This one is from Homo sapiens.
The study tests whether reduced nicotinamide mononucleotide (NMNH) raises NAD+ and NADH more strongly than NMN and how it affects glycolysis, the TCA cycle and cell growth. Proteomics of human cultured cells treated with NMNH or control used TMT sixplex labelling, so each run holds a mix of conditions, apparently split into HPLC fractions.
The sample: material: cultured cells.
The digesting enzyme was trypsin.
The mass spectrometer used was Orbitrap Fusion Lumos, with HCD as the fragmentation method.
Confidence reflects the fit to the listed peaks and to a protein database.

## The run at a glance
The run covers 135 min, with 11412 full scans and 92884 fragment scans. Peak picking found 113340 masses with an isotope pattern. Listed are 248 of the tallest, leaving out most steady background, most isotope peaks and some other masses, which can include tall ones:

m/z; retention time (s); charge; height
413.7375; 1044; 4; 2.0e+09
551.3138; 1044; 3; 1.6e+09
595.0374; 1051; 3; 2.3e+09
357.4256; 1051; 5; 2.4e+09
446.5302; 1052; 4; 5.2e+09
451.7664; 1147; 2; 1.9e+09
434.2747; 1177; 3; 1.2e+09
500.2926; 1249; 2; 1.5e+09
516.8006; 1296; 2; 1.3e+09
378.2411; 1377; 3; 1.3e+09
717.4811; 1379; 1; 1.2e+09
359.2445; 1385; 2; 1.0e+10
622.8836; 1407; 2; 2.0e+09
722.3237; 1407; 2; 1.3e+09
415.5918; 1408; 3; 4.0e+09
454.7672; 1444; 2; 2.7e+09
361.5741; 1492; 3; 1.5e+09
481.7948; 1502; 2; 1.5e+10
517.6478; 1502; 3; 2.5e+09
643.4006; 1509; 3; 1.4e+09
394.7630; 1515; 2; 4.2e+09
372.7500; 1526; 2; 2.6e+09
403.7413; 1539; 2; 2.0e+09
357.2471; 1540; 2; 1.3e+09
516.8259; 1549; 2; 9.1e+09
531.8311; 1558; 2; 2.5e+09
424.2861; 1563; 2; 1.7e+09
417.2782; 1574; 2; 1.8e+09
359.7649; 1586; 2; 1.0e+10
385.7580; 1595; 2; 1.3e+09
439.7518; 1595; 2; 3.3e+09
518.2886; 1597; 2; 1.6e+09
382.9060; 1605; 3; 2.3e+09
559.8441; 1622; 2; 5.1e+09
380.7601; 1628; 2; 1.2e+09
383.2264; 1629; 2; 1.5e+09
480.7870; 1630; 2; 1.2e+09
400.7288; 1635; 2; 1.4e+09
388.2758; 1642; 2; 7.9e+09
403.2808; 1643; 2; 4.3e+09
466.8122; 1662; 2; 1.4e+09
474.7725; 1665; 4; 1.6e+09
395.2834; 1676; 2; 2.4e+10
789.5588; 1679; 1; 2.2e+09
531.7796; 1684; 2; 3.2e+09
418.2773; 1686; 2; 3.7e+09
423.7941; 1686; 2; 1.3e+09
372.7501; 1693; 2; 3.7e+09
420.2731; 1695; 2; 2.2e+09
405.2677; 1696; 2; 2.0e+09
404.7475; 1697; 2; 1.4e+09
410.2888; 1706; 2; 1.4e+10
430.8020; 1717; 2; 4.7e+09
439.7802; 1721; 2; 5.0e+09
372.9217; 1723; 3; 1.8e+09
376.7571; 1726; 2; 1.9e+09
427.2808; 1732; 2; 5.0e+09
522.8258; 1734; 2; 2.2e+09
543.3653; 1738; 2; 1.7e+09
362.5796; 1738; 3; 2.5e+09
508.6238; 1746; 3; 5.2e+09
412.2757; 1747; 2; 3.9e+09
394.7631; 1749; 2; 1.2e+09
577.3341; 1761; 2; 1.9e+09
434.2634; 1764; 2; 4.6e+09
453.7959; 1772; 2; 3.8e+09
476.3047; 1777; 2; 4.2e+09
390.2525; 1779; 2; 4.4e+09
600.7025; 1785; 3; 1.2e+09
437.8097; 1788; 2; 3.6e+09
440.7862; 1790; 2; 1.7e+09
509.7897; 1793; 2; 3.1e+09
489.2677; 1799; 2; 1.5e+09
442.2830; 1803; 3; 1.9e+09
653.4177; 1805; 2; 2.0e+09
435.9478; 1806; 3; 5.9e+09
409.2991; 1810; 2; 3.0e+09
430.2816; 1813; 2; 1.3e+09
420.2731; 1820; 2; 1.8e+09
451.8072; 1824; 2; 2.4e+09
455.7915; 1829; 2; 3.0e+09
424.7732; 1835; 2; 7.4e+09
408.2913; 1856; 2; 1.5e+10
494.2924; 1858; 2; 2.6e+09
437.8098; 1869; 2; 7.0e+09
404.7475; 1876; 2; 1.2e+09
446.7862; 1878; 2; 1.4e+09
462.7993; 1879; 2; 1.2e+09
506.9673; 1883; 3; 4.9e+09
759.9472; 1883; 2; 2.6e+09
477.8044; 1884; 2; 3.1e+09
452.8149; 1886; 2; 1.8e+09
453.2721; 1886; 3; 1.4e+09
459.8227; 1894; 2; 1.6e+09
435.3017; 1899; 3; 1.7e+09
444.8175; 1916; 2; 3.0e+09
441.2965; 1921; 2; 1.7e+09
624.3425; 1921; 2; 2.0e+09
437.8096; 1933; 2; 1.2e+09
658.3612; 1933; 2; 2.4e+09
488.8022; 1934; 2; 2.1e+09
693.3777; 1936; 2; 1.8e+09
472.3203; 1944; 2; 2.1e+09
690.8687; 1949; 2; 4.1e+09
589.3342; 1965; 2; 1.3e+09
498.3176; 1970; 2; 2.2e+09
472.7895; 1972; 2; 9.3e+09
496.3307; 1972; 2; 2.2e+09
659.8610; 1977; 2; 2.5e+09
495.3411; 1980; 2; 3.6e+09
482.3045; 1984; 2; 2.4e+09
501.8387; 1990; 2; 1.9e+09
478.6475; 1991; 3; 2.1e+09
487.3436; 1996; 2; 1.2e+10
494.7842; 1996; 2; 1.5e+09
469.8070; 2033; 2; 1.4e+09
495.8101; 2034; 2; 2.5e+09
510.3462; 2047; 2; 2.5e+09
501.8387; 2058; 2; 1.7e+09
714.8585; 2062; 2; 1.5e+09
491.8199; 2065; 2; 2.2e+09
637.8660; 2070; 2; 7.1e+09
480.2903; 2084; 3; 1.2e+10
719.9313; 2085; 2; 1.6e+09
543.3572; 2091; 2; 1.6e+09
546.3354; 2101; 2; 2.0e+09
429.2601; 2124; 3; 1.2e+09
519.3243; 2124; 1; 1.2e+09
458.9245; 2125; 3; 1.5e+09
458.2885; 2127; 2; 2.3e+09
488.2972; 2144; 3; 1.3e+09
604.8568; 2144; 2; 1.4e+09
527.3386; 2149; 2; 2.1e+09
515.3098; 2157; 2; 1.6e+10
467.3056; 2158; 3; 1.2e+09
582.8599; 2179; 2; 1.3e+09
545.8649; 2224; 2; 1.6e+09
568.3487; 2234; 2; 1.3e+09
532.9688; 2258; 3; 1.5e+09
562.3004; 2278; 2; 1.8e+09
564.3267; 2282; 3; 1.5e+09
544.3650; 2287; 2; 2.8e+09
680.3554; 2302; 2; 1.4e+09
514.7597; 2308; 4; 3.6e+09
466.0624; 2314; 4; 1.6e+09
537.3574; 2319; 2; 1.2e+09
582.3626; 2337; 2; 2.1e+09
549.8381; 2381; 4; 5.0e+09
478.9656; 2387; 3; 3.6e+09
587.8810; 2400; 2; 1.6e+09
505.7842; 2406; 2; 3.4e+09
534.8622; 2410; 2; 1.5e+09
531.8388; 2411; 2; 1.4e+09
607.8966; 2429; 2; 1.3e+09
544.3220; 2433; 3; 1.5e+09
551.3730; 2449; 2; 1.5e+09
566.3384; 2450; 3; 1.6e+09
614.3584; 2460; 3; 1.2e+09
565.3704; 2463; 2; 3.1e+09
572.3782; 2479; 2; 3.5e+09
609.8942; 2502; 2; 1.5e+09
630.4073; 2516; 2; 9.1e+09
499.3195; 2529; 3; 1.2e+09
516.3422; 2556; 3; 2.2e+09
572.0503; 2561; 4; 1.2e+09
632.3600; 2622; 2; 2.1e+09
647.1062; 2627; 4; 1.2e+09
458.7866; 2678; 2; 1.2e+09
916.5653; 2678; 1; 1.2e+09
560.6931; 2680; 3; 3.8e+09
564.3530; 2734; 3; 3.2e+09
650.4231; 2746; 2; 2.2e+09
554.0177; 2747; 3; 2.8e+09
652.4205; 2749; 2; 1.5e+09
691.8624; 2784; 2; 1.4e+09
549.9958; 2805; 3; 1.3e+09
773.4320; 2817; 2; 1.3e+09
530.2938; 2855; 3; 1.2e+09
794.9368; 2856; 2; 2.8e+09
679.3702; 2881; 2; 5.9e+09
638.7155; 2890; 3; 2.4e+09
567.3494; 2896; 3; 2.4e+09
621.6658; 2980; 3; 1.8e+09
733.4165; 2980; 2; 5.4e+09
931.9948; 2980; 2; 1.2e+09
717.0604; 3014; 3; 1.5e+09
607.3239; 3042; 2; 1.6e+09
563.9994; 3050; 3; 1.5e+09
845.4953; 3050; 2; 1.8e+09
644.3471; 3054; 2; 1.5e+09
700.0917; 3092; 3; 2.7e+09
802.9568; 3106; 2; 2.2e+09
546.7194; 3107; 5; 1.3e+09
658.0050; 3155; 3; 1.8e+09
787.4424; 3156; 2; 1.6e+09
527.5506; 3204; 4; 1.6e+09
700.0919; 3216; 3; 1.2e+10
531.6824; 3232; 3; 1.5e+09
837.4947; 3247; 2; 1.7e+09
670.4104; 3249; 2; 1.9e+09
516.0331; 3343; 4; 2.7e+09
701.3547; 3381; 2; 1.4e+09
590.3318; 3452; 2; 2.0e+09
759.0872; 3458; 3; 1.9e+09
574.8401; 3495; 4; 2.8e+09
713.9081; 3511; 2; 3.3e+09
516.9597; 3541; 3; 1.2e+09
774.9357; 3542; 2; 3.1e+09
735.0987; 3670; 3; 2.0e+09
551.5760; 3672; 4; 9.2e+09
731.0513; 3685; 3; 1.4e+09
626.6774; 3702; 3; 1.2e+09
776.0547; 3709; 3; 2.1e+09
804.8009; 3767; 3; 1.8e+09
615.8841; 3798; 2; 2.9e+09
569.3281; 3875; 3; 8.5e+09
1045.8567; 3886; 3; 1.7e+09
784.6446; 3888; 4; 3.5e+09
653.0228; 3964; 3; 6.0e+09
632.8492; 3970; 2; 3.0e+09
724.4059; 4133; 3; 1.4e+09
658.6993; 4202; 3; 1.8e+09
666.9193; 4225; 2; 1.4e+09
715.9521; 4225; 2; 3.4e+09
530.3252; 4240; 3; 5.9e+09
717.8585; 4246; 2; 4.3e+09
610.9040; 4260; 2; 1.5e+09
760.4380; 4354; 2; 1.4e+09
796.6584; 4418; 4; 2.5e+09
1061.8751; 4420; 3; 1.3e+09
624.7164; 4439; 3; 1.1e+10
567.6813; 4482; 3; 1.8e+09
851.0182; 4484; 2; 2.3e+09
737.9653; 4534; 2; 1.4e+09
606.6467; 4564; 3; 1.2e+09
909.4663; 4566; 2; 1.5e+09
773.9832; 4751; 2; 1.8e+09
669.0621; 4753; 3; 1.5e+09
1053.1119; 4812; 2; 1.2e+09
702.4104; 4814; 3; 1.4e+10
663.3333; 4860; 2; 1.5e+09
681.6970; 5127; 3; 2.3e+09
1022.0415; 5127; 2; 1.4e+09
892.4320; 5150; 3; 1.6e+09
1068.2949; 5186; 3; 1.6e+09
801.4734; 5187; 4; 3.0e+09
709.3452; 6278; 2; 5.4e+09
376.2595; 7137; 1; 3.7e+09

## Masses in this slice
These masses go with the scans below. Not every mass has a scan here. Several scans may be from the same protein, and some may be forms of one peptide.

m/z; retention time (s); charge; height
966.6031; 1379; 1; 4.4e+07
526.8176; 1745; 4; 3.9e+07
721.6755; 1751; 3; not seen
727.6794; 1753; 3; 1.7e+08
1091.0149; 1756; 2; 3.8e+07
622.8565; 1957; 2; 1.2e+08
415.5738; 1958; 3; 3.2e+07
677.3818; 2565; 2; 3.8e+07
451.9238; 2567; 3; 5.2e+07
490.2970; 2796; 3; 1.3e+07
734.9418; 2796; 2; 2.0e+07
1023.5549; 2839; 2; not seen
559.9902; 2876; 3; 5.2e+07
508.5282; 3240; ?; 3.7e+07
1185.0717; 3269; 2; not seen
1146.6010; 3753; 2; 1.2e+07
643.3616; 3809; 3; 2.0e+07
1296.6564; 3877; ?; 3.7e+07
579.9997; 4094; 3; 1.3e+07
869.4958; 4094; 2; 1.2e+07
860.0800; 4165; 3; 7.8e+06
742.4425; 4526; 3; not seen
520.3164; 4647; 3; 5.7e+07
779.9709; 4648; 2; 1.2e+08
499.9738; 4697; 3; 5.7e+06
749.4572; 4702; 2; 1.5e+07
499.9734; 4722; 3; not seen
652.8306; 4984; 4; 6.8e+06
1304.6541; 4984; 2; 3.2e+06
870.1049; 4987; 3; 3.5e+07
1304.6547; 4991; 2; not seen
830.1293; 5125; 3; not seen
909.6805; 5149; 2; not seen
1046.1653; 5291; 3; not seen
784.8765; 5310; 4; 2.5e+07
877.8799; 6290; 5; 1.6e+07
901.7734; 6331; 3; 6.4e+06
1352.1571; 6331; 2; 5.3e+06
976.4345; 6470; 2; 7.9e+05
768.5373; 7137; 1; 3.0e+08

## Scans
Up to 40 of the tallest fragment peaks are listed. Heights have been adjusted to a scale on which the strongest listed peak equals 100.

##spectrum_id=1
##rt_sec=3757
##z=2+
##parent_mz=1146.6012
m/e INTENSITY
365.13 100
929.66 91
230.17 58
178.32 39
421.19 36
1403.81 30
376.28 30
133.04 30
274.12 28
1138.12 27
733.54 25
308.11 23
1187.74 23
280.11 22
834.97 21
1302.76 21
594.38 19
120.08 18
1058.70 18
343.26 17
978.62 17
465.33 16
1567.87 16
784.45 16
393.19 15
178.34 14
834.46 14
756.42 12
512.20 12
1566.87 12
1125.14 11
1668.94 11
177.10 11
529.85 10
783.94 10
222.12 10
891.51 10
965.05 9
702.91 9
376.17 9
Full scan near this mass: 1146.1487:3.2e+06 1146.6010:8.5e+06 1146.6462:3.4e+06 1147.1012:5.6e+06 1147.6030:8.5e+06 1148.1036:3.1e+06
Proposed sequence: GFC(+57.02)FITYTDEEPVK(+229.16)K(+229.16) - high
Explained peaks: 376.28 [y1], 733.54 [y2], 929.66 [y4], 1058.70 [y5], 1187.74 [y6], 1302.76 [y7], 1403.81 [y8], 1566.87 [y9], 783.94 [y9 2+], 834.46 [y10 2+], 365.13 [b3], 512.20 [b4], 177.10 [a2], 280.11 [int FC(+57.02)-CO], 308.11 [int FC(+57.02)], 421.19 [int C(+57.02)FI], 120.08 [imm(F)], 133.04 [imm(C(cam))], 230.17 [whole tag], 784.45 [y9 2+ isotope], 834.97 [y10 2+ isotope], 1567.87 [y9 isotope]

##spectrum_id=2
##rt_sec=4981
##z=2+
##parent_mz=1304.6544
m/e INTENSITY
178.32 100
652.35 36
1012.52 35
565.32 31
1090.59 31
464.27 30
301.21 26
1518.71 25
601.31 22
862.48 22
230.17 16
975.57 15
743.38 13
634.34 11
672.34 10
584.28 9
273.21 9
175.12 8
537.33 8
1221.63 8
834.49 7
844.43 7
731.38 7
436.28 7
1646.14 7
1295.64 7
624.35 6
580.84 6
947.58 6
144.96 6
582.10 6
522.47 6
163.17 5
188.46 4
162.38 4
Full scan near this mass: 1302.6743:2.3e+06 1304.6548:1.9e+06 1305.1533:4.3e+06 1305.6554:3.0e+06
Proposed sequence: (+229.16)-AYTSPLIDMFNNPATAAPNSQR - high
Explained peaks: 175.12 [y1], 601.31 [y5], 672.34 [y6], 743.38 [y7], 844.43 [y8], 1012.52 [y10], 1518.71 [y14], 301.21 [b1], 464.27 [b2], 565.32 [b3], 652.35 [b4], 862.48 [b6], 975.57 [b7], 1090.59 [b8], 1221.63 [b9], 584.28 [y5-NH3], 634.34 [b4-H2O], 273.21 [a1], 436.28 [a2], 537.33 [a3], 624.35 [a4], 834.49 [a6], 1295.64 [p-H2O 2+], 230.17 [whole tag]

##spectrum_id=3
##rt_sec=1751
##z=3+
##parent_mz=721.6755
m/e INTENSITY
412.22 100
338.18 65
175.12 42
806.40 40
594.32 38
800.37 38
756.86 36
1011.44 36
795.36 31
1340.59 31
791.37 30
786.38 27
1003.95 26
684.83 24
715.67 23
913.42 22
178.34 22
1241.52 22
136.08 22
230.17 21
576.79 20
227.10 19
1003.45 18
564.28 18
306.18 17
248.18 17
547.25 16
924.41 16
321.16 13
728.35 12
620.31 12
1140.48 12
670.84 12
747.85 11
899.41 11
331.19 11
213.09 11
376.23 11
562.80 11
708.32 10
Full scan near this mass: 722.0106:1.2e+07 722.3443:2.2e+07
Proposed sequence: (+229.16)-D(-18.01)GARPDVTESESGSPEYR - fairly high
Explained peaks: 175.12 [y1], 338.18 [y2], 564.28 [y4], 708.32 [y6], 795.36 [y7], 924.41 [y8], 1011.44 [y9], 1140.48 [y10], 1241.52 [y11], 1340.59 [y12], 306.18 [b4 2+], 412.22 [b6 2+], 576.79 [b9 2+], 620.31 [b10 2+], 684.83 [b11 2+], 728.35 [b12 2+], 756.86 [b13 2+], 800.37 [b14 2+], 913.42 [b16 2+], 321.16 [y2-NH3], 547.25 [y4-NH3], 594.32 [b4-NH3], 806.40 [b6-NH3], 747.85 [b13-H2O 2+], 791.37 [b14-H2O 2+], 715.67 [p-H2O 3+], 213.09 [int PD], 227.10 [int PE], 136.08 [imm(Y)], 230.17 [whole tag]

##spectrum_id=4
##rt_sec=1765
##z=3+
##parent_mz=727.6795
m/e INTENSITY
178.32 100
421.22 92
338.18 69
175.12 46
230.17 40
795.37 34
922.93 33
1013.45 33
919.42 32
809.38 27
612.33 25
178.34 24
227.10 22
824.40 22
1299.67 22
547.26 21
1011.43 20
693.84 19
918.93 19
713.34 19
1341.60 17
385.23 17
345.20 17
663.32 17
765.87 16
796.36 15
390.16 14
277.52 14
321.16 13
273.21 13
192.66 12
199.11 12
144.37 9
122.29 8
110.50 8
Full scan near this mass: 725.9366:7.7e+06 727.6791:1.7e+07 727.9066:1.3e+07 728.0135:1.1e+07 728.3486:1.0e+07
Compared with scan 3, the neutral mass is about 18.01 Da heavier. The peaks in common include scan 3's y1, y2, y7 and y9. Shifted by that mass, divided by the ion's charge: scan 3's b6 2+ to 421.22, b11 2+ to 693.84, b13 2+ to 765.87, b14 2+ to 809.38.
Proposed sequence: (+229.16)-DGARPDVTESESGSPEYR - fairly high
Explained peaks: 175.12 [y1], 338.18 [y2], 795.37 [y7], 1011.43 [y9], 918.93 [y17 2+], 345.20 [b1], 421.22 [b6 2+], 693.84 [b11 2+], 765.87 [b13 2+], 809.38 [b14 2+], 321.16 [y2-NH3], 547.26 [y4-NH3], 612.33 [b4-NH3], 824.40 [b6-NH3], 199.11 [int PE-CO], 227.10 [int PE], 230.17 [whole tag]

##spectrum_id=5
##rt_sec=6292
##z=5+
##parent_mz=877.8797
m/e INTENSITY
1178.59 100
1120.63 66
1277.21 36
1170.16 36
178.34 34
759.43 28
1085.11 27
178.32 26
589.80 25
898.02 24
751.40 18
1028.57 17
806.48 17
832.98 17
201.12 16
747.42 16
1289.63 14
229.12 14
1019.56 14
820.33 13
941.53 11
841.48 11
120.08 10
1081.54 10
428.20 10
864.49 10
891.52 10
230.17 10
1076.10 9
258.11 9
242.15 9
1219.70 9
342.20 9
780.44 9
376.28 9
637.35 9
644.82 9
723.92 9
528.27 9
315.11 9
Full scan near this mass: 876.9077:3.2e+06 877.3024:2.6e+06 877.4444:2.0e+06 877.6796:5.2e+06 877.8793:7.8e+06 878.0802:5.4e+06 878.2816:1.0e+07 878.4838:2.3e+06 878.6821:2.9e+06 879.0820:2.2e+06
Proposed sequence: unassigned

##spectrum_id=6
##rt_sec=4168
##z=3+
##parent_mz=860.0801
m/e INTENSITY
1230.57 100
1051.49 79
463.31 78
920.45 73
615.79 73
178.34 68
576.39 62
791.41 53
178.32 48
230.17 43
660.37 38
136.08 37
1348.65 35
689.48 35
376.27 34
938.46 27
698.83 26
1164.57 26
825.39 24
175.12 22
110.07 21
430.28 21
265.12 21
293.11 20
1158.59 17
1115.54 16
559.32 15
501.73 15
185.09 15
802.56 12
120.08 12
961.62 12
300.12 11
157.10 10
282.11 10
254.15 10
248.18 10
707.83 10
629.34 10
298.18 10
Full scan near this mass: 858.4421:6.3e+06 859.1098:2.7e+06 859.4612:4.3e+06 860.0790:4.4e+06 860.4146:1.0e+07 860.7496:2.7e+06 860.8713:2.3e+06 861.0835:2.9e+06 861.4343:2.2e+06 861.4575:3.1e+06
Proposed sequence: YEIHRDSTLDPSLMEMTEAALR - high
Explained peaks: 175.12 [y1], 430.28 [y4], 559.32 [y5], 660.37 [y6], 791.41 [y7], 920.45 [y8], 1051.49 [y9], 1164.57 [y10], 1348.65 [y12], 293.11 [b2], 501.73 [b8 2+], 1115.54 [b9], 1230.57 [b10], 615.79 [b10 2+], 707.83 [b12 2+], 698.83 [b12-H2O 2+], 265.12 [a2], 157.10 [int PS-CO], 185.09 [int PS], 298.18 [int PSL], 110.07 [imm(H)], 136.08 [imm(Y)]

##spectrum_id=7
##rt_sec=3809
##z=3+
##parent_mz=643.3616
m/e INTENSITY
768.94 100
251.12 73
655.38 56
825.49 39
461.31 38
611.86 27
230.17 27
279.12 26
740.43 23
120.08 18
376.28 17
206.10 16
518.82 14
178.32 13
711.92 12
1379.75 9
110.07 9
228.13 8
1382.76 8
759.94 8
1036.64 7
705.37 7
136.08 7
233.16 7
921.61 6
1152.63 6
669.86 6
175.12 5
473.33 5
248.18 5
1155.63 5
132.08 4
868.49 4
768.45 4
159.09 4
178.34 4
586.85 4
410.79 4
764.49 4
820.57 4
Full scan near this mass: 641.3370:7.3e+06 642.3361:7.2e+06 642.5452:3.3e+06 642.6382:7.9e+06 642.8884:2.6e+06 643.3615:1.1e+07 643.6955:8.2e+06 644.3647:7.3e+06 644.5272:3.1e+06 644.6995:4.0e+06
Proposed sequence: MFIGGLSWDTSK(+229.16)K(+229.16) - high
Explained peaks: 376.28 [y1], 820.57 [y3], 410.79 [y3 2+], 921.61 [y4], 461.31 [y4 2+], 1036.64 [y5], 518.82 [y5 2+], 611.86 [y6 2+], 655.38 [y7 2+], 711.92 [y8 2+], 740.43 [y9 2+], 768.94 [y10 2+], 825.49 [y11 2+], 279.12 [b2], 759.94 [y10-H2O 2+], 251.12 [a2], 228.13 [int IGG], 120.08 [imm(F)], 159.09 [imm(W)], 230.17 [whole tag]

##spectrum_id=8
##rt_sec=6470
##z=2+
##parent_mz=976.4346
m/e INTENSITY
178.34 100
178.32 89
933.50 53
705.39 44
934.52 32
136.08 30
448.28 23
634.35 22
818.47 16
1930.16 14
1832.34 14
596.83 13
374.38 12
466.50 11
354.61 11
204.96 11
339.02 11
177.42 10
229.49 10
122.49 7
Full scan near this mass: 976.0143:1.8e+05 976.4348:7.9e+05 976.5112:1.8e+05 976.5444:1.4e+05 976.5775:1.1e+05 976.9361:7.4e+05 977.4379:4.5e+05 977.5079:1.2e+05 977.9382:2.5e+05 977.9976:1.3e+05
Proposed sequence: (+229.16)-FAWAIDMADEDYEF - fairly high
Explained peaks: 448.28 [b2], 634.35 [b3], 705.39 [b4], 818.47 [b5], 933.50 [b6], 136.08 [imm(Y)]

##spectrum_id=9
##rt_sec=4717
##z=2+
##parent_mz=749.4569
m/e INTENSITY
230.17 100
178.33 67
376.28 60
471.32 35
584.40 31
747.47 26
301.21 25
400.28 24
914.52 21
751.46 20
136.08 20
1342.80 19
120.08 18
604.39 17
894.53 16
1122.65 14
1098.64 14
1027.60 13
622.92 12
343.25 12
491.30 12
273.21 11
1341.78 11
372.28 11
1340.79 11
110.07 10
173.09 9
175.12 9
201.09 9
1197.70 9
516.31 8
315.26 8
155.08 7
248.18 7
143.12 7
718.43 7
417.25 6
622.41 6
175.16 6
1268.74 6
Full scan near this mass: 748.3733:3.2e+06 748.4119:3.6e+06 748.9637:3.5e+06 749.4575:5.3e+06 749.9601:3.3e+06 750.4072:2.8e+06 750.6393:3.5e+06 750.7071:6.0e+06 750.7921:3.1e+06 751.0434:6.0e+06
Proposed sequence: (+229.16)-AVALYFIDK(+229.16) - high
Explained peaks: 376.28 [y1], 491.30 [y2], 604.39 [y3], 751.46 [y4], 914.52 [y5], 1027.60 [y6], 1098.64 [y7], 1197.70 [y8], 301.21 [b1], 400.28 [b2], 471.32 [b3], 584.40 [b4], 747.47 [b5], 894.53 [b6], 1122.65 [b8], 273.21 [a1], 372.28 [a2], 120.08 [imm(F)], 136.08 [imm(Y)], 230.17 [whole tag]

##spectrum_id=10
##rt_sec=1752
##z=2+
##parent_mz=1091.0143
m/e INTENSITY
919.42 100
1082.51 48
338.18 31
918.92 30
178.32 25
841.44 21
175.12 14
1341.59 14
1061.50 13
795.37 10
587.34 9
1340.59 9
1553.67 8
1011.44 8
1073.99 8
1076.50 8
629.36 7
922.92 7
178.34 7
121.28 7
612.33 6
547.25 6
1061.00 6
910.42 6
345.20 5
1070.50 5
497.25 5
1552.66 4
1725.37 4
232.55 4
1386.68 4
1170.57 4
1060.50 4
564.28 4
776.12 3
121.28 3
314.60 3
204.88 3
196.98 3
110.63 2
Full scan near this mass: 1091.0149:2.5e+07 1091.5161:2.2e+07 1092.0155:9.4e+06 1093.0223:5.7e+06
The same neutral mass as scan 4, in a different charge state and at about the same time. Shared peaks include scan 4's b1, y1, y2, y7, y9 and y17 2+.
Proposed sequence: (+229.16)-DGARPDVTESESGSPEYR - fairly high
Explained peaks: 175.12 [y1], 338.18 [y2], 564.28 [y4], 795.37 [y7], 1011.44 [y9], 1340.59 [y12], 918.92 [y17 2+], 345.20 [b1], 629.36 [b4], 841.44 [b6], 1386.68 [b11], 547.25 [y4-NH3], 910.42 [y17-NH3 2+], 612.33 [b4-NH3], 1082.51 [p-NH3 2+], 1341.59 [y12 isotope]

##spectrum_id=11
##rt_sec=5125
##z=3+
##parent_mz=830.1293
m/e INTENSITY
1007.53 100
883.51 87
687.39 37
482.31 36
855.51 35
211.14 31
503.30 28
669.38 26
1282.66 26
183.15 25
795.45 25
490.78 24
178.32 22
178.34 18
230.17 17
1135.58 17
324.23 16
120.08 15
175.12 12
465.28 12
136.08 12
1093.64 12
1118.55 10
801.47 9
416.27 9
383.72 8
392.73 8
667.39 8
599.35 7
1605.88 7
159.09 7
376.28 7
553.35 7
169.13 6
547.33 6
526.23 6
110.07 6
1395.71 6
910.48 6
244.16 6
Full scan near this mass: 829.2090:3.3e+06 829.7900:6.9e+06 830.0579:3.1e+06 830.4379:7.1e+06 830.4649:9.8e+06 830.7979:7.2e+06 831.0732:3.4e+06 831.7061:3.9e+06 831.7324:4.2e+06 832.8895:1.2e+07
Proposed sequence: (+229.16)-SVSPSPVPLLFQPDQNAPPIR - high
Explained peaks: 175.12 [y1], 482.31 [y4], 553.35 [y5], 667.39 [y6], 795.45 [y7], 1007.53 [y9], 1135.58 [y10], 1282.66 [y11], 1605.88 [y14], 416.27 [b2], 503.30 [b3], 687.39 [b5], 883.51 [b7], 1093.64 [b9], 465.28 [y4-NH3], 1118.55 [y10-NH3], 669.38 [b5-H2O], 855.51 [a7], 183.15 [int PL-CO], 211.14 [int PL], 324.23 [int PLL], 526.23 [int PDQNA], 599.35 [int PLLFQ], 120.08 [imm(F)], 230.17 [whole tag]

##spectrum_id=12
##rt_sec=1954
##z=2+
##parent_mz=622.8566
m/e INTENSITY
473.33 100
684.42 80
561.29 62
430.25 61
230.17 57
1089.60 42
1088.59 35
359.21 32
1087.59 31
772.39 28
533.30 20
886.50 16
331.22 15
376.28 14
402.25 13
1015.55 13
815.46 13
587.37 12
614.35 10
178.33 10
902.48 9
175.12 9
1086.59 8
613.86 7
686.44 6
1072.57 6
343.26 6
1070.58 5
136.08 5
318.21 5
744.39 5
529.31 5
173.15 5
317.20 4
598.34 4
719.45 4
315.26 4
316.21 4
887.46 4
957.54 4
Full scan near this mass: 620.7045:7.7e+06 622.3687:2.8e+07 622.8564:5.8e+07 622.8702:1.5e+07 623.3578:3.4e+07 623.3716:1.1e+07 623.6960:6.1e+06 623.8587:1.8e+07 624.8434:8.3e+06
Proposed sequence: (+229.16)-EAMPNPK(+229.16) - high
Explained peaks: 376.28 [y1], 473.33 [y2], 587.37 [y3], 684.42 [y4], 815.46 [y5], 886.50 [y6], 359.21 [b1], 430.25 [b2], 561.29 [b3], 772.39 [b5], 331.22 [a1], 402.25 [a2], 533.30 [a3], 744.39 [a5], 613.86 [p-H2O 2+], 614.35 [p-NH3 2+], 230.17 [whole tag]

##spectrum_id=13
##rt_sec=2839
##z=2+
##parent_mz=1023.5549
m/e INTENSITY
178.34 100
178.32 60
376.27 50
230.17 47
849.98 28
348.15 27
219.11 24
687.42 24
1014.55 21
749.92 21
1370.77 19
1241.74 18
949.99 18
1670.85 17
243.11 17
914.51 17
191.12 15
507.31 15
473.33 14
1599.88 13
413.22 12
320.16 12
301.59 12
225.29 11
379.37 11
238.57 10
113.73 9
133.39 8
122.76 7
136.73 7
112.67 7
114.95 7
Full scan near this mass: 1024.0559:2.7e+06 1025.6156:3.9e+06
Proposed sequence: FAEVTQEVEVARPVDK(+229.16) - high
Explained peaks: 376.27 [y1], 687.42 [y4], 1241.74 [y9], 1370.77 [y10], 749.92 [y11 2+], 1599.88 [y12], 849.98 [y13 2+], 219.11 [b2], 348.15 [b3], 191.12 [a2], 320.16 [a3], 1014.55 [p-H2O 2+], 230.17 [whole tag]

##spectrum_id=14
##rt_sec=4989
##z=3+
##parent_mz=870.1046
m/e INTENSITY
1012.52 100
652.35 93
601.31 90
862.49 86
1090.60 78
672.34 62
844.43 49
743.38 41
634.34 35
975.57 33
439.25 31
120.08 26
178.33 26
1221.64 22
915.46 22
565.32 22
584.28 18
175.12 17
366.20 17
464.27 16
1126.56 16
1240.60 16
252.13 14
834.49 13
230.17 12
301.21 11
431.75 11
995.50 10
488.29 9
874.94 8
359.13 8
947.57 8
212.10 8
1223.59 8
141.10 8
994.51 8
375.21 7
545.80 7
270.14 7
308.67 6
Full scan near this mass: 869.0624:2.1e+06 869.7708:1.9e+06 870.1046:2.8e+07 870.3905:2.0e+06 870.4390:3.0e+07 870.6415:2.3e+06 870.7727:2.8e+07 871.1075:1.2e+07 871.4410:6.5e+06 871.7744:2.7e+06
Same neutral mass as scan 2, in a different charge state and at about the same time. The peaks in common include scan 2's b8, b9, y1, y5, y6, y7, y8 and y10.
Proposed sequence: (+229.16)-AYTSPLIDMFNNPATAAPNSQR - high
Explained peaks: 175.12 [y1], 601.31 [y5], 672.34 [y6], 743.38 [y7], 844.43 [y8], 915.46 [y9], 1012.52 [y10], 1126.56 [y11], 1240.60 [y12], 301.21 [b1], 464.27 [b2], 565.32 [b3], 652.35 [b4], 862.49 [b6], 975.57 [b7], 1090.60 [b8], 1221.64 [b9], 584.28 [y5-NH3], 994.51 [y10-H2O], 995.50 [y10-NH3], 634.34 [b4-H2O], 834.49 [a6], 947.57 [a7], 212.10 [int NP], 252.13 [int PAT-H2O], 270.14 [int PAT], 439.25 [int PLID], 120.08 [imm(F)], 230.17 [whole tag]

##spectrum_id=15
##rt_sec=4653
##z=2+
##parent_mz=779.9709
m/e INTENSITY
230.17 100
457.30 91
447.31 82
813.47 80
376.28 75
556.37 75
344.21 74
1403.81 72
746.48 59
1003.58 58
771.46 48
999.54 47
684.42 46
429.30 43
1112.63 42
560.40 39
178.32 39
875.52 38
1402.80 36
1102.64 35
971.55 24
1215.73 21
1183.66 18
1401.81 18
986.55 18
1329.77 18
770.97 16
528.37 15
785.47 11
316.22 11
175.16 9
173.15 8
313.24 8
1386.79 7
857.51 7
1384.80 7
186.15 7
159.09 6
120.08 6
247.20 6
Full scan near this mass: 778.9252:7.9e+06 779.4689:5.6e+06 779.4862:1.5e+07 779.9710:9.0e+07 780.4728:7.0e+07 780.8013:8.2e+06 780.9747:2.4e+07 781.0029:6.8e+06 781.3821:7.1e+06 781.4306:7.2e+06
Proposed sequence: (+229.16)-NLVQEWLAK(+229.16) - high
Explained peaks: 376.28 [y1], 447.31 [y2], 560.40 [y3], 746.48 [y4], 875.52 [y5], 1003.58 [y6], 1102.64 [y7], 1215.73 [y8], 344.21 [b1], 457.30 [b2], 556.37 [b3], 684.42 [b4], 813.47 [b5], 999.54 [b6], 1112.63 [b7], 1183.66 [b8], 857.51 [y5-H2O], 986.55 [y6-NH3], 316.22 [a1], 429.30 [a2], 528.37 [a3], 785.47 [a5], 971.55 [a6], 770.97 [p-H2O 2+], 771.46 [p-NH3 2+], 159.09 [imm(W)], 230.17 [whole tag]

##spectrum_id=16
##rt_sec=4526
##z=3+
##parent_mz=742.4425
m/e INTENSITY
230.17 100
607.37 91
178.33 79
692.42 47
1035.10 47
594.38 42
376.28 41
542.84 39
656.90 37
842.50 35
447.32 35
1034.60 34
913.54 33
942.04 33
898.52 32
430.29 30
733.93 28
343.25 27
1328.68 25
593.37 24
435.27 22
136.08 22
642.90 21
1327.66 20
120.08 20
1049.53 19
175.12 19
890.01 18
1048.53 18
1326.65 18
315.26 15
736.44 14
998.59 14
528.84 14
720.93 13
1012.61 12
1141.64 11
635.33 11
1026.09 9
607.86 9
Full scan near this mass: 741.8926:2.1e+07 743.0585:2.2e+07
Proposed sequence: (+229.16)-LSPK(+229.16)AEEVATFFAK(+229.16) - high
Explained peaks: 376.28 [y1], 447.32 [y2], 594.38 [y3], 842.50 [y5], 913.54 [y6], 1012.61 [y7], 1141.64 [y8], 898.52 [y12 2+], 942.04 [y13 2+], 343.25 [b1], 430.29 [b2], 542.84 [b6 2+], 607.37 [b7 2+], 656.90 [b8 2+], 692.42 [b9 2+], 890.01 [b12 2+], 315.26 [a1], 736.44 [p-H2O 3+], 120.08 [imm(F)], 230.17 [whole tag]

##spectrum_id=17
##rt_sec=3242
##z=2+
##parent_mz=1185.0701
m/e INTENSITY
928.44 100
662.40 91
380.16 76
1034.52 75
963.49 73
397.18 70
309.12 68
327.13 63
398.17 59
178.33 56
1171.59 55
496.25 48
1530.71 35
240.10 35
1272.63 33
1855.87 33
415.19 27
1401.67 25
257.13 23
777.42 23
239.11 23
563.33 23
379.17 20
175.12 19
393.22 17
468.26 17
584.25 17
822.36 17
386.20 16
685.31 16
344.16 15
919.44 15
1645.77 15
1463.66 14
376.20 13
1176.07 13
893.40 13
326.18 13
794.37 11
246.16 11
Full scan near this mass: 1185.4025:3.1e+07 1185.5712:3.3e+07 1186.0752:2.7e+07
Proposed sequence: QQSAVPLDEETHAGEDVAVFAR - high
Explained peaks: 175.12 [y1], 246.16 [y2], 393.22 [y3], 563.33 [y5], 662.40 [y6], 777.42 [y7], 963.49 [y9], 1034.52 [y10], 1171.59 [y11], 1272.63 [y12], 1401.67 [y13], 1530.71 [y14], 1855.87 [y17], 928.44 [y17 2+], 257.13 [b2], 344.16 [b3], 415.19 [b4], 1463.66 [b14], 376.20 [y3-NH3], 919.44 [y17-H2O 2+], 239.11 [b2-H2O], 240.10 [b2-NH3], 327.13 [b3-NH3], 397.18 [b4-H2O], 398.17 [b4-NH3], 496.25 [b5-H2O], 1176.07 [p-H2O 2+], 386.20 [int QSAV]

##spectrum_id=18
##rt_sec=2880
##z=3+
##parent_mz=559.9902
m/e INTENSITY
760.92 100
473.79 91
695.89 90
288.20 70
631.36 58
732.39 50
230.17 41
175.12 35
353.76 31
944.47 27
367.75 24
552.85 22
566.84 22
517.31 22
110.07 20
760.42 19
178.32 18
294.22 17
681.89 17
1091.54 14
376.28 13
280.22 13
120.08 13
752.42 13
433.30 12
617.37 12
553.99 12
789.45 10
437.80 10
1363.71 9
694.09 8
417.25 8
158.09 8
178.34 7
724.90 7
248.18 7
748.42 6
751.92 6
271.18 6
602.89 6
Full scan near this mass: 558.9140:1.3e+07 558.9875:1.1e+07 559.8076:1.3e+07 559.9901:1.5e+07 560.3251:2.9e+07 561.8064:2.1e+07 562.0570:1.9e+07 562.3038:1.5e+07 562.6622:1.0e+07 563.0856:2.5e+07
Proposed sequence: (+229.16)-K(+229.16)FPDSVEELR - high
Explained peaks: 175.12 [y1], 288.20 [y2], 417.25 [y3], 732.39 [y6], 944.47 [y8], 1091.54 [y9], 294.22 [b1 2+], 367.75 [b2 2+], 473.79 [b4 2+], 517.31 [b5 2+], 566.84 [b6 2+], 631.36 [b7 2+], 695.89 [b8 2+], 158.09 [y1-NH3], 271.18 [y2-NH3], 553.99 [p-H2O 3+], 120.08 [imm(F)], 230.17 [whole tag]

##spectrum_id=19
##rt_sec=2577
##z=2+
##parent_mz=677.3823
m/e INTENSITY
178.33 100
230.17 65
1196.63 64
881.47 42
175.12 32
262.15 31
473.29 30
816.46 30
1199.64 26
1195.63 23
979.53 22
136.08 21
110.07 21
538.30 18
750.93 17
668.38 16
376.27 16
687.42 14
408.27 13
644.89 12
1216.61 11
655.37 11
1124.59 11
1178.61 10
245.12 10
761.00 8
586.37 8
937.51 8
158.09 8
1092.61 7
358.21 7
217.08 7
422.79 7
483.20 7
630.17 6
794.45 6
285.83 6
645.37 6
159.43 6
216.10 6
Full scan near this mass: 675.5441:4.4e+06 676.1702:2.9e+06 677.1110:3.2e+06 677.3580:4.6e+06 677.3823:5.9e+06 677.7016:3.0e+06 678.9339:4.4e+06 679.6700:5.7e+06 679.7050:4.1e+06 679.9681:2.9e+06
Proposed sequence: (+229.16)-KDLTEYLSR - medium; K(+229.16)DLTEYLSR - very low
Explained peaks (best match): 175.12 [y1], 262.15 [y2], 538.30 [y4], 881.47 [y7], 473.29 [b2], 586.37 [b3], 687.42 [b4], 816.46 [b5], 979.53 [b6], 1092.61 [b7], 158.09 [y1-NH3], 245.12 [y2-NH3], 358.21 [y3-NH3], 668.38 [p-H2O 2+], 136.08 [imm(Y)], 230.17 [whole tag]

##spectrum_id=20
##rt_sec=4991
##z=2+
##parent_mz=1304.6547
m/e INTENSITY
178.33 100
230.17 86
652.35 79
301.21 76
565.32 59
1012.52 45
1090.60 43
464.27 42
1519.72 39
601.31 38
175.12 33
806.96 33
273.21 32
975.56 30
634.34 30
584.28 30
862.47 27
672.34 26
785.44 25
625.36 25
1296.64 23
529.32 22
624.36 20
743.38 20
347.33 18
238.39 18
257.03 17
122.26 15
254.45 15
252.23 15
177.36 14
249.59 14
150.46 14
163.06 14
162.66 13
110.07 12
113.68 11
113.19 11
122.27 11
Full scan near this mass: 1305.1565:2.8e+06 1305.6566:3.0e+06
Same precursor as scan 2 and at about the same time. Shared peaks include that scan's b6, b7, b8, y1, y5, y6, y7 and y10.
Proposed sequence: (+229.16)-AYTSPLIDMFNNPATAAPNSQR - high
Explained peaks: 175.12 [y1], 601.31 [y5], 672.34 [y6], 743.38 [y7], 1012.52 [y10], 301.21 [b1], 464.27 [b2], 565.32 [b3], 652.35 [b4], 862.47 [b6], 975.56 [b7], 1090.60 [b8], 584.28 [y5-NH3], 634.34 [b4-H2O], 273.21 [a1], 624.36 [a4], 230.17 [whole tag]

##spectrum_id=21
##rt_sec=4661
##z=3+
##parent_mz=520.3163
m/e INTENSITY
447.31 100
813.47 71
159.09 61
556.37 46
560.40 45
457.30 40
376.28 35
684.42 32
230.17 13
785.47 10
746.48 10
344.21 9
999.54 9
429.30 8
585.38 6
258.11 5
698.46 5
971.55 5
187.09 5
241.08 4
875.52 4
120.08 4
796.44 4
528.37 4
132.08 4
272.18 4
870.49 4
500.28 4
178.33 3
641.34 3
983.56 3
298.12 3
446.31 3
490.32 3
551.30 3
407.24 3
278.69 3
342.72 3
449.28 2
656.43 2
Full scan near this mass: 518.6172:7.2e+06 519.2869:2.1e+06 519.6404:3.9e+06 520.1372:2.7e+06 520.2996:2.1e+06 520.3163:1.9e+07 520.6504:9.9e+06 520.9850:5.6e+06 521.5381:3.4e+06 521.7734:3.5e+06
The same neutral mass as scan 15, at another charge and at about the same time. The peaks in common include scan 15's b4, b5, b6, y1, y2, y3, y4 and y5.
Proposed sequence: (+229.16)-NLVQEWLAK(+229.16) - high
Explained peaks: 376.28 [y1], 447.31 [y2], 560.40 [y3], 746.48 [y4], 875.52 [y5], 344.21 [b1], 457.30 [b2], 556.37 [b3], 684.42 [b4], 813.47 [b5], 999.54 [b6], 796.44 [b5-NH3], 429.30 [a2], 528.37 [a3], 656.43 [a4], 785.47 [a5], 971.55 [a6], 258.11 [int QE], 159.09 [imm(W)], 230.17 [whole tag]

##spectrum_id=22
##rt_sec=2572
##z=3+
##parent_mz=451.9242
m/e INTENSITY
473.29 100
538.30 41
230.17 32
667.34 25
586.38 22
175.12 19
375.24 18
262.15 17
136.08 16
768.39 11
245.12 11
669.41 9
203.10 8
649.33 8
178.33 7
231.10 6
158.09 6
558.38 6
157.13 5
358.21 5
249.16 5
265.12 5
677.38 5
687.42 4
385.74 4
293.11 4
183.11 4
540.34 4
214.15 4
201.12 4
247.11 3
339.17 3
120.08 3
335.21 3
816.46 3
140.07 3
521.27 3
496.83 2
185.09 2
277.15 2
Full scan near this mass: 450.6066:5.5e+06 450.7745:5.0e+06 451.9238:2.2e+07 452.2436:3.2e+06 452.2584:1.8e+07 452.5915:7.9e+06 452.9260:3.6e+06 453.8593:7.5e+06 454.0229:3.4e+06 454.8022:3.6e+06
Proposed sequence: K(+229.16)DLTEYLSR - medium; (+229.16)-KDLTEYLSR - very low
Explained peaks (best match): 175.12 [y1], 262.15 [y2], 375.24 [y3], 538.30 [y4], 667.34 [y5], 768.39 [y6], 473.29 [b2], 586.38 [b3], 687.42 [b4], 816.46 [b5], 158.09 [y1-NH3], 245.12 [y2-NH3], 358.21 [y3-NH3], 521.27 [y4-NH3], 649.33 [y5-H2O], 669.41 [b4-H2O], 335.21 [b4-H2O 2+], 558.38 [a3], 677.38 [p 2+], 183.11 [int LS-H2O], 201.12 [int LS], 203.10 [int TE-CO], 231.10 [int TE], 249.16 [int YL-CO], 265.12 [int EY-CO], 277.15 [int YL], 293.11 [int EY], 136.08 [imm(Y)], 230.17 [whole tag]

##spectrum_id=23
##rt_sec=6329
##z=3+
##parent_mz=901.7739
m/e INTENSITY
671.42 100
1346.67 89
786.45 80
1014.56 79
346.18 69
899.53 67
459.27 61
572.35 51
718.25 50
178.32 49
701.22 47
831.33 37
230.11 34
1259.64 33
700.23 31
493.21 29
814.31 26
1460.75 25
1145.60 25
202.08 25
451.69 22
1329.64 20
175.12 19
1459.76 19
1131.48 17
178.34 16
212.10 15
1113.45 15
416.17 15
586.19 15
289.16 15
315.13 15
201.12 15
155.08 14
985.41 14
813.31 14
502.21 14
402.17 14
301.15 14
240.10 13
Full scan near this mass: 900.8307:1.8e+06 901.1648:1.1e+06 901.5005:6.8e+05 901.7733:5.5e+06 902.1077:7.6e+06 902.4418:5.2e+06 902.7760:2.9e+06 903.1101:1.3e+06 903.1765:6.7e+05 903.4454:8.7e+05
Proposed sequence: QEGC(+57.02)QDIATQLISNMDIDVILGGGR - high
Explained peaks: 175.12 [y1], 289.16 [y3], 346.18 [y4], 459.27 [y5], 572.35 [y6], 671.42 [y7], 786.45 [y8], 899.53 [y9], 1014.56 [y10], 1145.60 [y11], 1259.64 [y12], 1346.67 [y13], 1459.76 [y14], 315.13 [b3], 718.25 [b6], 831.33 [b7], 1131.48 [b10], 1329.64 [y13-NH3], 240.10 [b2-H2O], 586.19 [b5-NH3], 700.23 [b6-H2O], 701.22 [b6-NH3], 813.31 [b7-H2O], 814.31 [b7-NH3], 985.41 [b9-H2O], 1113.45 [b10-H2O], 230.11 [a2], 201.12 [int IS], 202.08 [int SN], 301.15 [int ATQ], 1460.75 [y14 isotope]

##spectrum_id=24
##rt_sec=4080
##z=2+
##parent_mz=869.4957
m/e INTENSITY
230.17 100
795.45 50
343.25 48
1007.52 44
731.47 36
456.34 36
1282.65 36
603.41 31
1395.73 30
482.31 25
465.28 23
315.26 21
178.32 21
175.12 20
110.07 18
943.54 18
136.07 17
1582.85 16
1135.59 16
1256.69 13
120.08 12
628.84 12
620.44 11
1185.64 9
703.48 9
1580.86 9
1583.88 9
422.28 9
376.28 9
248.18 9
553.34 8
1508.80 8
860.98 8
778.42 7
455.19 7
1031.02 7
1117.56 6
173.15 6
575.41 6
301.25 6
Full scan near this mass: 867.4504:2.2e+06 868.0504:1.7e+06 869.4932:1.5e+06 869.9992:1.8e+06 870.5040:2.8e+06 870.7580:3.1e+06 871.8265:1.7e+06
Compared with scan 11, this peptide measures about 750.39 Da lighter. The peaks in common include that scan's y1, y4, y5, y7, y9, y10 and y11. Moved by the same mass: scan 11's b9 to 343.25 (b1 here).
Proposed sequence: (+229.16)-LLFQPDQNAPPIR - high
Explained peaks: 175.12 [y1], 482.31 [y4], 553.34 [y5], 795.45 [y7], 1007.52 [y9], 1135.59 [y10], 1282.65 [y11], 1395.73 [y12], 343.25 [b1], 456.34 [b2], 603.41 [b3], 731.47 [b4], 943.54 [b6], 1185.64 [b8], 1256.69 [b9], 465.28 [y4-NH3], 778.42 [y7-NH3], 1117.56 [y10-H2O], 315.26 [a1], 575.41 [a3], 860.98 [p-NH3 2+], 120.08 [imm(F)], 230.17 [whole tag]

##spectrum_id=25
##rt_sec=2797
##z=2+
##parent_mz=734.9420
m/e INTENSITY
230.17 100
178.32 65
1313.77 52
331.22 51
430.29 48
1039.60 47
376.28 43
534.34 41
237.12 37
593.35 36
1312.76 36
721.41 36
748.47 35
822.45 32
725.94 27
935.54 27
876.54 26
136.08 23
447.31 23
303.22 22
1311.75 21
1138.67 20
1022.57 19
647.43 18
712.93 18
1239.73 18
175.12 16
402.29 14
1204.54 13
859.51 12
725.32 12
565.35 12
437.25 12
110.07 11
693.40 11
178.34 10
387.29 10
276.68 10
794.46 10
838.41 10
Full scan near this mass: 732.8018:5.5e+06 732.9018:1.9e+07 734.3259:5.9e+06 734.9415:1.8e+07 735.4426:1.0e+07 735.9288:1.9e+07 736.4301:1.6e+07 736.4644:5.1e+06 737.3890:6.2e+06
Proposed sequence: (+229.16)-TVYQTLSAK(+229.16) - high
Explained peaks: 376.28 [y1], 447.31 [y2], 534.34 [y3], 647.43 [y4], 748.47 [y5], 876.54 [y6], 1039.60 [y7], 1138.67 [y8], 331.22 [b1], 430.29 [b2], 593.35 [b3], 721.41 [b4], 822.45 [b5], 935.54 [b6], 1022.57 [b7], 859.51 [y6-NH3], 303.22 [a1], 402.29 [a2], 565.35 [a3], 794.46 [a5], 725.94 [p-H2O 2+], 136.08 [imm(Y)], 230.17 [whole tag]

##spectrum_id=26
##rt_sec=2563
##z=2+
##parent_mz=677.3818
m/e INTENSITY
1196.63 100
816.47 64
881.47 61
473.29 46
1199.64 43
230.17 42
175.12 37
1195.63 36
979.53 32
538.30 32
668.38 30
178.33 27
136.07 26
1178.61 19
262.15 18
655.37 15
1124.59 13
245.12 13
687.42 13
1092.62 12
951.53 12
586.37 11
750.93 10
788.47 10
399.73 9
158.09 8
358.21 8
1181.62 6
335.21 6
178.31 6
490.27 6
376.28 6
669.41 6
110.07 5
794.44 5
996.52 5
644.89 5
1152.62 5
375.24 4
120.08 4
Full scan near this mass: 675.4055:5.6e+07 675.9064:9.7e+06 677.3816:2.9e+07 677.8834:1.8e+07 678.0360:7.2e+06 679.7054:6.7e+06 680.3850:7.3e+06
Proposed sequence: (+229.16)-KDLTEYLSR - medium; K(+229.16)DLTEYLSR - very low
Explained peaks (best match): 175.12 [y1], 262.15 [y2], 375.24 [y3], 538.30 [y4], 881.47 [y7], 996.52 [y8], 473.29 [b2], 586.37 [b3], 687.42 [b4], 816.47 [b5], 979.53 [b6], 490.27 [b6 2+], 1092.62 [b7], 158.09 [y1-NH3], 245.12 [y2-NH3], 358.21 [y3-NH3], 669.41 [b4-H2O], 335.21 [b4-H2O 2+], 399.73 [b5-H2O 2+], 788.47 [a5], 951.53 [a6], 668.38 [p-H2O 2+], 136.07 [imm(Y)], 230.17 [whole tag]

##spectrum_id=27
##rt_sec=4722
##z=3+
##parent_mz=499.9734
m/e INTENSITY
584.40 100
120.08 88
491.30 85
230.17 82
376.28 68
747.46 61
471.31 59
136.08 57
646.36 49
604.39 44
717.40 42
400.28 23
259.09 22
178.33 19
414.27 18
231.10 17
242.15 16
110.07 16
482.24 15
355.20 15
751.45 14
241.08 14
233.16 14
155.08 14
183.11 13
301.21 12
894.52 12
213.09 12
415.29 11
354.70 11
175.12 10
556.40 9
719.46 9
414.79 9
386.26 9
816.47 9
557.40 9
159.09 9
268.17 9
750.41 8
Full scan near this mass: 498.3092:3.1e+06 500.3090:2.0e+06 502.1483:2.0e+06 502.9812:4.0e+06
The same neutral mass as scan 9, at another charge and at about the same time. Recurring here: that scan's b3, b4, b5, b6, y1, y2, y3 and y4.
Proposed sequence: (+229.16)-AVALYFIDK(+229.16) - high
Explained peaks: 376.28 [y1], 491.30 [y2], 604.39 [y3], 751.45 [y4], 301.21 [b1], 400.28 [b2], 471.31 [b3], 584.40 [b4], 747.46 [b5], 894.52 [b6], 556.40 [a4], 719.46 [a5], 120.08 [imm(F)], 136.08 [imm(Y)], 230.17 [whole tag]

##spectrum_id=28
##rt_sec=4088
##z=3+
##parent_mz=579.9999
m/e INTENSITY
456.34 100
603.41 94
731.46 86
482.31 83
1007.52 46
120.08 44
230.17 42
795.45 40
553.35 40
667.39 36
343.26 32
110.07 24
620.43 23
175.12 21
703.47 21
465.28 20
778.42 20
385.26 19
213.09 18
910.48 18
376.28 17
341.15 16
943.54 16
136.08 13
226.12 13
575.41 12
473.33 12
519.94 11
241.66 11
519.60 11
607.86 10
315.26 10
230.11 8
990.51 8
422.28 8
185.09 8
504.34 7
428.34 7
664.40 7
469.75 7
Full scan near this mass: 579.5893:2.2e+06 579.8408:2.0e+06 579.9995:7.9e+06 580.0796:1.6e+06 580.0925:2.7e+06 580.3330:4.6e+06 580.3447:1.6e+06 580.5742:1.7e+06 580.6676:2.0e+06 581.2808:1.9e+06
The same neutral mass as scan 24, at another charge and at about the same time. Shared peaks include that scan's b3, b4, b6, y1, y4, y5, y7 and y9.
Proposed sequence: (+229.16)-LLFQPDQNAPPIR - high
Explained peaks: 175.12 [y1], 385.26 [y3], 482.31 [y4], 241.66 [y4 2+], 553.35 [y5], 667.39 [y6], 795.45 [y7], 910.48 [y8], 1007.52 [y9], 343.26 [b1], 456.34 [b2], 603.41 [b3], 731.46 [b4], 943.54 [b6], 465.28 [y4-NH3], 778.42 [y7-NH3], 990.51 [y9-NH3], 315.26 [a1], 428.34 [a2], 575.41 [a3], 703.47 [a4], 185.09 [int PD-CO], 213.09 [int PD], 226.12 [int QP], 341.15 [int QPD], 120.08 [imm(F)], 230.17 [whole tag]

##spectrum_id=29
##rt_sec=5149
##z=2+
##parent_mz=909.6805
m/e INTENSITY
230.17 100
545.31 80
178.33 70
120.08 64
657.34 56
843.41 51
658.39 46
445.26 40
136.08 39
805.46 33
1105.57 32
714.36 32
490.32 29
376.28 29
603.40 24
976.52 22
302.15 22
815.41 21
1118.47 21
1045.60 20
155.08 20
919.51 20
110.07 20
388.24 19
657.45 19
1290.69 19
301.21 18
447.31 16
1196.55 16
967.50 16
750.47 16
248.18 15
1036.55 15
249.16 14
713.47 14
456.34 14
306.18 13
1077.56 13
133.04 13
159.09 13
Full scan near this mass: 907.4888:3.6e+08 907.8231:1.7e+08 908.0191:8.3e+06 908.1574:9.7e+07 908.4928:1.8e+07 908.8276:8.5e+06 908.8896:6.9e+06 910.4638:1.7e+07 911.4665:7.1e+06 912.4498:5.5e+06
Proposed sequence: no reliable match

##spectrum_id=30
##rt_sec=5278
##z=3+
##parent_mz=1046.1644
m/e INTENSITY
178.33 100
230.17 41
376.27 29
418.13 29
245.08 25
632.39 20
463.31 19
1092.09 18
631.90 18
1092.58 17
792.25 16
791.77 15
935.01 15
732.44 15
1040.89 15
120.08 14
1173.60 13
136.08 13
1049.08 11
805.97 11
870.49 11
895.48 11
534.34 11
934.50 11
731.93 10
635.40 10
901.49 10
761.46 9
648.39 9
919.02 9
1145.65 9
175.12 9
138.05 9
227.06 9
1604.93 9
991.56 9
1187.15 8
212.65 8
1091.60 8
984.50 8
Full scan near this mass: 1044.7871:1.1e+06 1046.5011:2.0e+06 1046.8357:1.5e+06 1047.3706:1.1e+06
Proposed sequence: (+42.01)-MEDMNEYSNIEEFAEGSK(+229.16)INASK(+229.16) - high
Explained peaks: 376.27 [y1], 463.31 [y2], 534.34 [y3], 648.39 [y4], 761.46 [y5], 631.90 [y8 2+], 731.93 [y10 2+], 934.50 [y13 2+], 1091.60 [y16 2+], 418.13 [b3], 792.25 [b6], 120.08 [imm(F)], 136.08 [imm(Y)], 230.17 [whole tag], 632.39 [y8 2+ isotope], 732.44 [y10 2+ isotope], 1092.09 [y16 2+ isotope]

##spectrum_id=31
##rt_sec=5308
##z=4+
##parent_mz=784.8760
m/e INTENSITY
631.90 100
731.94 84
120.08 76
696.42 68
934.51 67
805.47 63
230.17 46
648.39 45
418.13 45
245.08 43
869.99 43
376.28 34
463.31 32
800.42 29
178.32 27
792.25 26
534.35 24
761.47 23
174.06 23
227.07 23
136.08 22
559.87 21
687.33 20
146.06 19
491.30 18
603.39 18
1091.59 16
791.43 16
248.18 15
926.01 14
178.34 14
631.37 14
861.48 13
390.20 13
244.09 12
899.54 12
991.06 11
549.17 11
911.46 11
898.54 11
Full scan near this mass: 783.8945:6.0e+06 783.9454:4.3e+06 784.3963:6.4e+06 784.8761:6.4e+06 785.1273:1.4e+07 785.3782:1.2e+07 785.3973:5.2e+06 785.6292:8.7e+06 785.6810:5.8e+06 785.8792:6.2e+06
Same neutral mass as scan 30, in a different charge state. Shared peaks include scan 30's y2, y3, y4, y5, y8 2+, y10 2+, y13 2+ and y16 2+.
Proposed sequence: (+42.01)-MEDMNEYSNIEEFAEGSK(+229.16)INASK(+229.16) - high
Explained peaks: 376.28 [y1], 463.31 [y2], 534.35 [y3], 648.39 [y4], 761.47 [y5], 559.87 [y6 2+], 603.39 [y7 2+], 631.90 [y8 2+], 696.42 [y9 2+], 731.94 [y10 2+], 805.47 [y11 2+], 869.99 [y12 2+], 934.51 [y13 2+], 991.06 [y14 2+], 1091.59 [y16 2+], 174.06 [b1], 418.13 [b3], 549.17 [b4], 792.25 [b6], 861.48 [y12-NH3 2+], 926.01 [y13-NH3 2+], 146.06 [a1], 227.07 [int ED-H2O], 244.09 [int NE], 245.08 [int ED], 120.08 [imm(F)], 136.08 [imm(Y)], 230.17 [whole tag]

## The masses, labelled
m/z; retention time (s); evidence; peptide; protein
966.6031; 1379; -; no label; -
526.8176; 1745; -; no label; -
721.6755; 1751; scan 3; (+229.16)-D(-18.01)GARPDVTESESGSPEYR; ALPP (or a close relative)
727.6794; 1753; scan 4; (+229.16)-DGARPDVTESESGSPEYR; ALPP (or a close relative)
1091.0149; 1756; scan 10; (+229.16)-DGARPDVTESESGSPEYR; ALPP (or a close relative)
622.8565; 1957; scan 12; (+229.16)-EAMPNPK(+229.16); KIF23
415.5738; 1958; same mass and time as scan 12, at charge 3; (+229.16)-EAMPNPK(+229.16); KIF23
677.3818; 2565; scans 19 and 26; (+229.16)-KDLTEYLSR (site uncertain); HNRNPDL
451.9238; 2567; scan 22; K(+229.16)DLTEYLSR (site uncertain); HNRNPDL
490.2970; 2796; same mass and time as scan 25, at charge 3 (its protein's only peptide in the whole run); (+229.16)-TVYQTLSAK(+229.16); OSBP2 (rests on one peptide)
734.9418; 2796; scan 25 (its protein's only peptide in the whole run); (+229.16)-TVYQTLSAK(+229.16); OSBP2 (rests on one peptide)
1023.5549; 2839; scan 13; FAEVTQEVEVARPVDK(+229.16); KIF23
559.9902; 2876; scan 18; (+229.16)-K(+229.16)FPDSVEELR; TOMM34
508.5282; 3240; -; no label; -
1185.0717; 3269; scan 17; QQSAVPLDEETHAGEDVAVFAR; ALPP
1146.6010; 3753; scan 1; GFC(+57.02)FITYTDEEPVK(+229.16)K(+229.16); HNRNPDL
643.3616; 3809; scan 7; MFIGGLSWDTSK(+229.16)K(+229.16); HNRNPDL
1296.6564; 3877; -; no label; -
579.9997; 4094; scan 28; (+229.16)-LLFQPDQNAPPIR; KIF23
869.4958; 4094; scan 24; (+229.16)-LLFQPDQNAPPIR; KIF23
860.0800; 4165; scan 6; YEIHRDSTLDPSLMEMTEAALR; ALPP
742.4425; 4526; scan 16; (+229.16)-LSPK(+229.16)AEEVATFFAK(+229.16); TOP1
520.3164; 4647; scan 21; (+229.16)-NLVQEWLAK(+229.16); ALPP (or a close relative)
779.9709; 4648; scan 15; (+229.16)-NLVQEWLAK(+229.16); ALPP (or a close relative)
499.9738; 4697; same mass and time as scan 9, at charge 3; (+229.16)-AVALYFIDK(+229.16); TOP1 (or a close relative)
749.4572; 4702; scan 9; (+229.16)-AVALYFIDK(+229.16); TOP1 (or a close relative)
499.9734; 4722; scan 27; (+229.16)-AVALYFIDK(+229.16); TOP1 (or a close relative)
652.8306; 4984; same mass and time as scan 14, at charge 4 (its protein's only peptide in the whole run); (+229.16)-AYTSPLIDMFNNPATAAPNSQR; BAIAP2L1 (rests on one peptide)
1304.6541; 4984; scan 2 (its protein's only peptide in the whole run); (+229.16)-AYTSPLIDMFNNPATAAPNSQR; BAIAP2L1 (rests on one peptide)
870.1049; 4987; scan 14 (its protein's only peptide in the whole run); (+229.16)-AYTSPLIDMFNNPATAAPNSQR; BAIAP2L1 (rests on one peptide)
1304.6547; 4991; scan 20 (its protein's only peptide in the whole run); (+229.16)-AYTSPLIDMFNNPATAAPNSQR; BAIAP2L1 (rests on one peptide)
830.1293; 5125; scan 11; (+229.16)-SVSPSPVPLLFQPDQNAPPIR; a variant or close relative of KIF23
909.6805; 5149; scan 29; no label; -
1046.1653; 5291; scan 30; (+42.01)-MEDMNEYSNIEEFAEGSK(+229.16)INASK(+229.16); HNRNPDL
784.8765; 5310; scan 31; (+42.01)-MEDMNEYSNIEEFAEGSK(+229.16)INASK(+229.16); HNRNPDL
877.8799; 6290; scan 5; no label; -
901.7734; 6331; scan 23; QEGC(+57.02)QDIATQLISNMDIDVILGGGR; ALPP (or a close relative)
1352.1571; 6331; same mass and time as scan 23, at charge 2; QEGC(+57.02)QDIATQLISNMDIDVILGGGR; ALPP (or a close relative)
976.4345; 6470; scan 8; (+229.16)-FAWAIDMADEDYEF; TOP1
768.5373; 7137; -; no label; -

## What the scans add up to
- Scans 1, 7, 19, 22, 26, 30 and 31: 4 peptides of Heterogeneous nuclear ribonucleoprotein D-like (HNRNPDL, O14979). These scans cover residues 120-142, 150-170 and 275-289 of its 420 residues.
- Scans 3, 4, 6, 10, 15, 17, 21 and 23: 5 peptides of Alkaline phosphatase, placental type (ALPP, P05187). These scans cover residues 202-226, 254-262, 298-319 and 425-464 of its 535 residues. 3 of the peptides could also come from a close relative.
- Scans 8, 9, 16 and 27: 3 peptides of DNA topoisomerase 1 (TOP1, P11387). These scans cover residues 249-262, 476-484 and 752-765 of its 765 residues. 1 of the peptides could also come from a close relative.
- Scans 11, 12, 13, 24 and 28: 4 peptides of Kinesin-like protein KIF23 (KIF23, Q02241) or of its close relatives.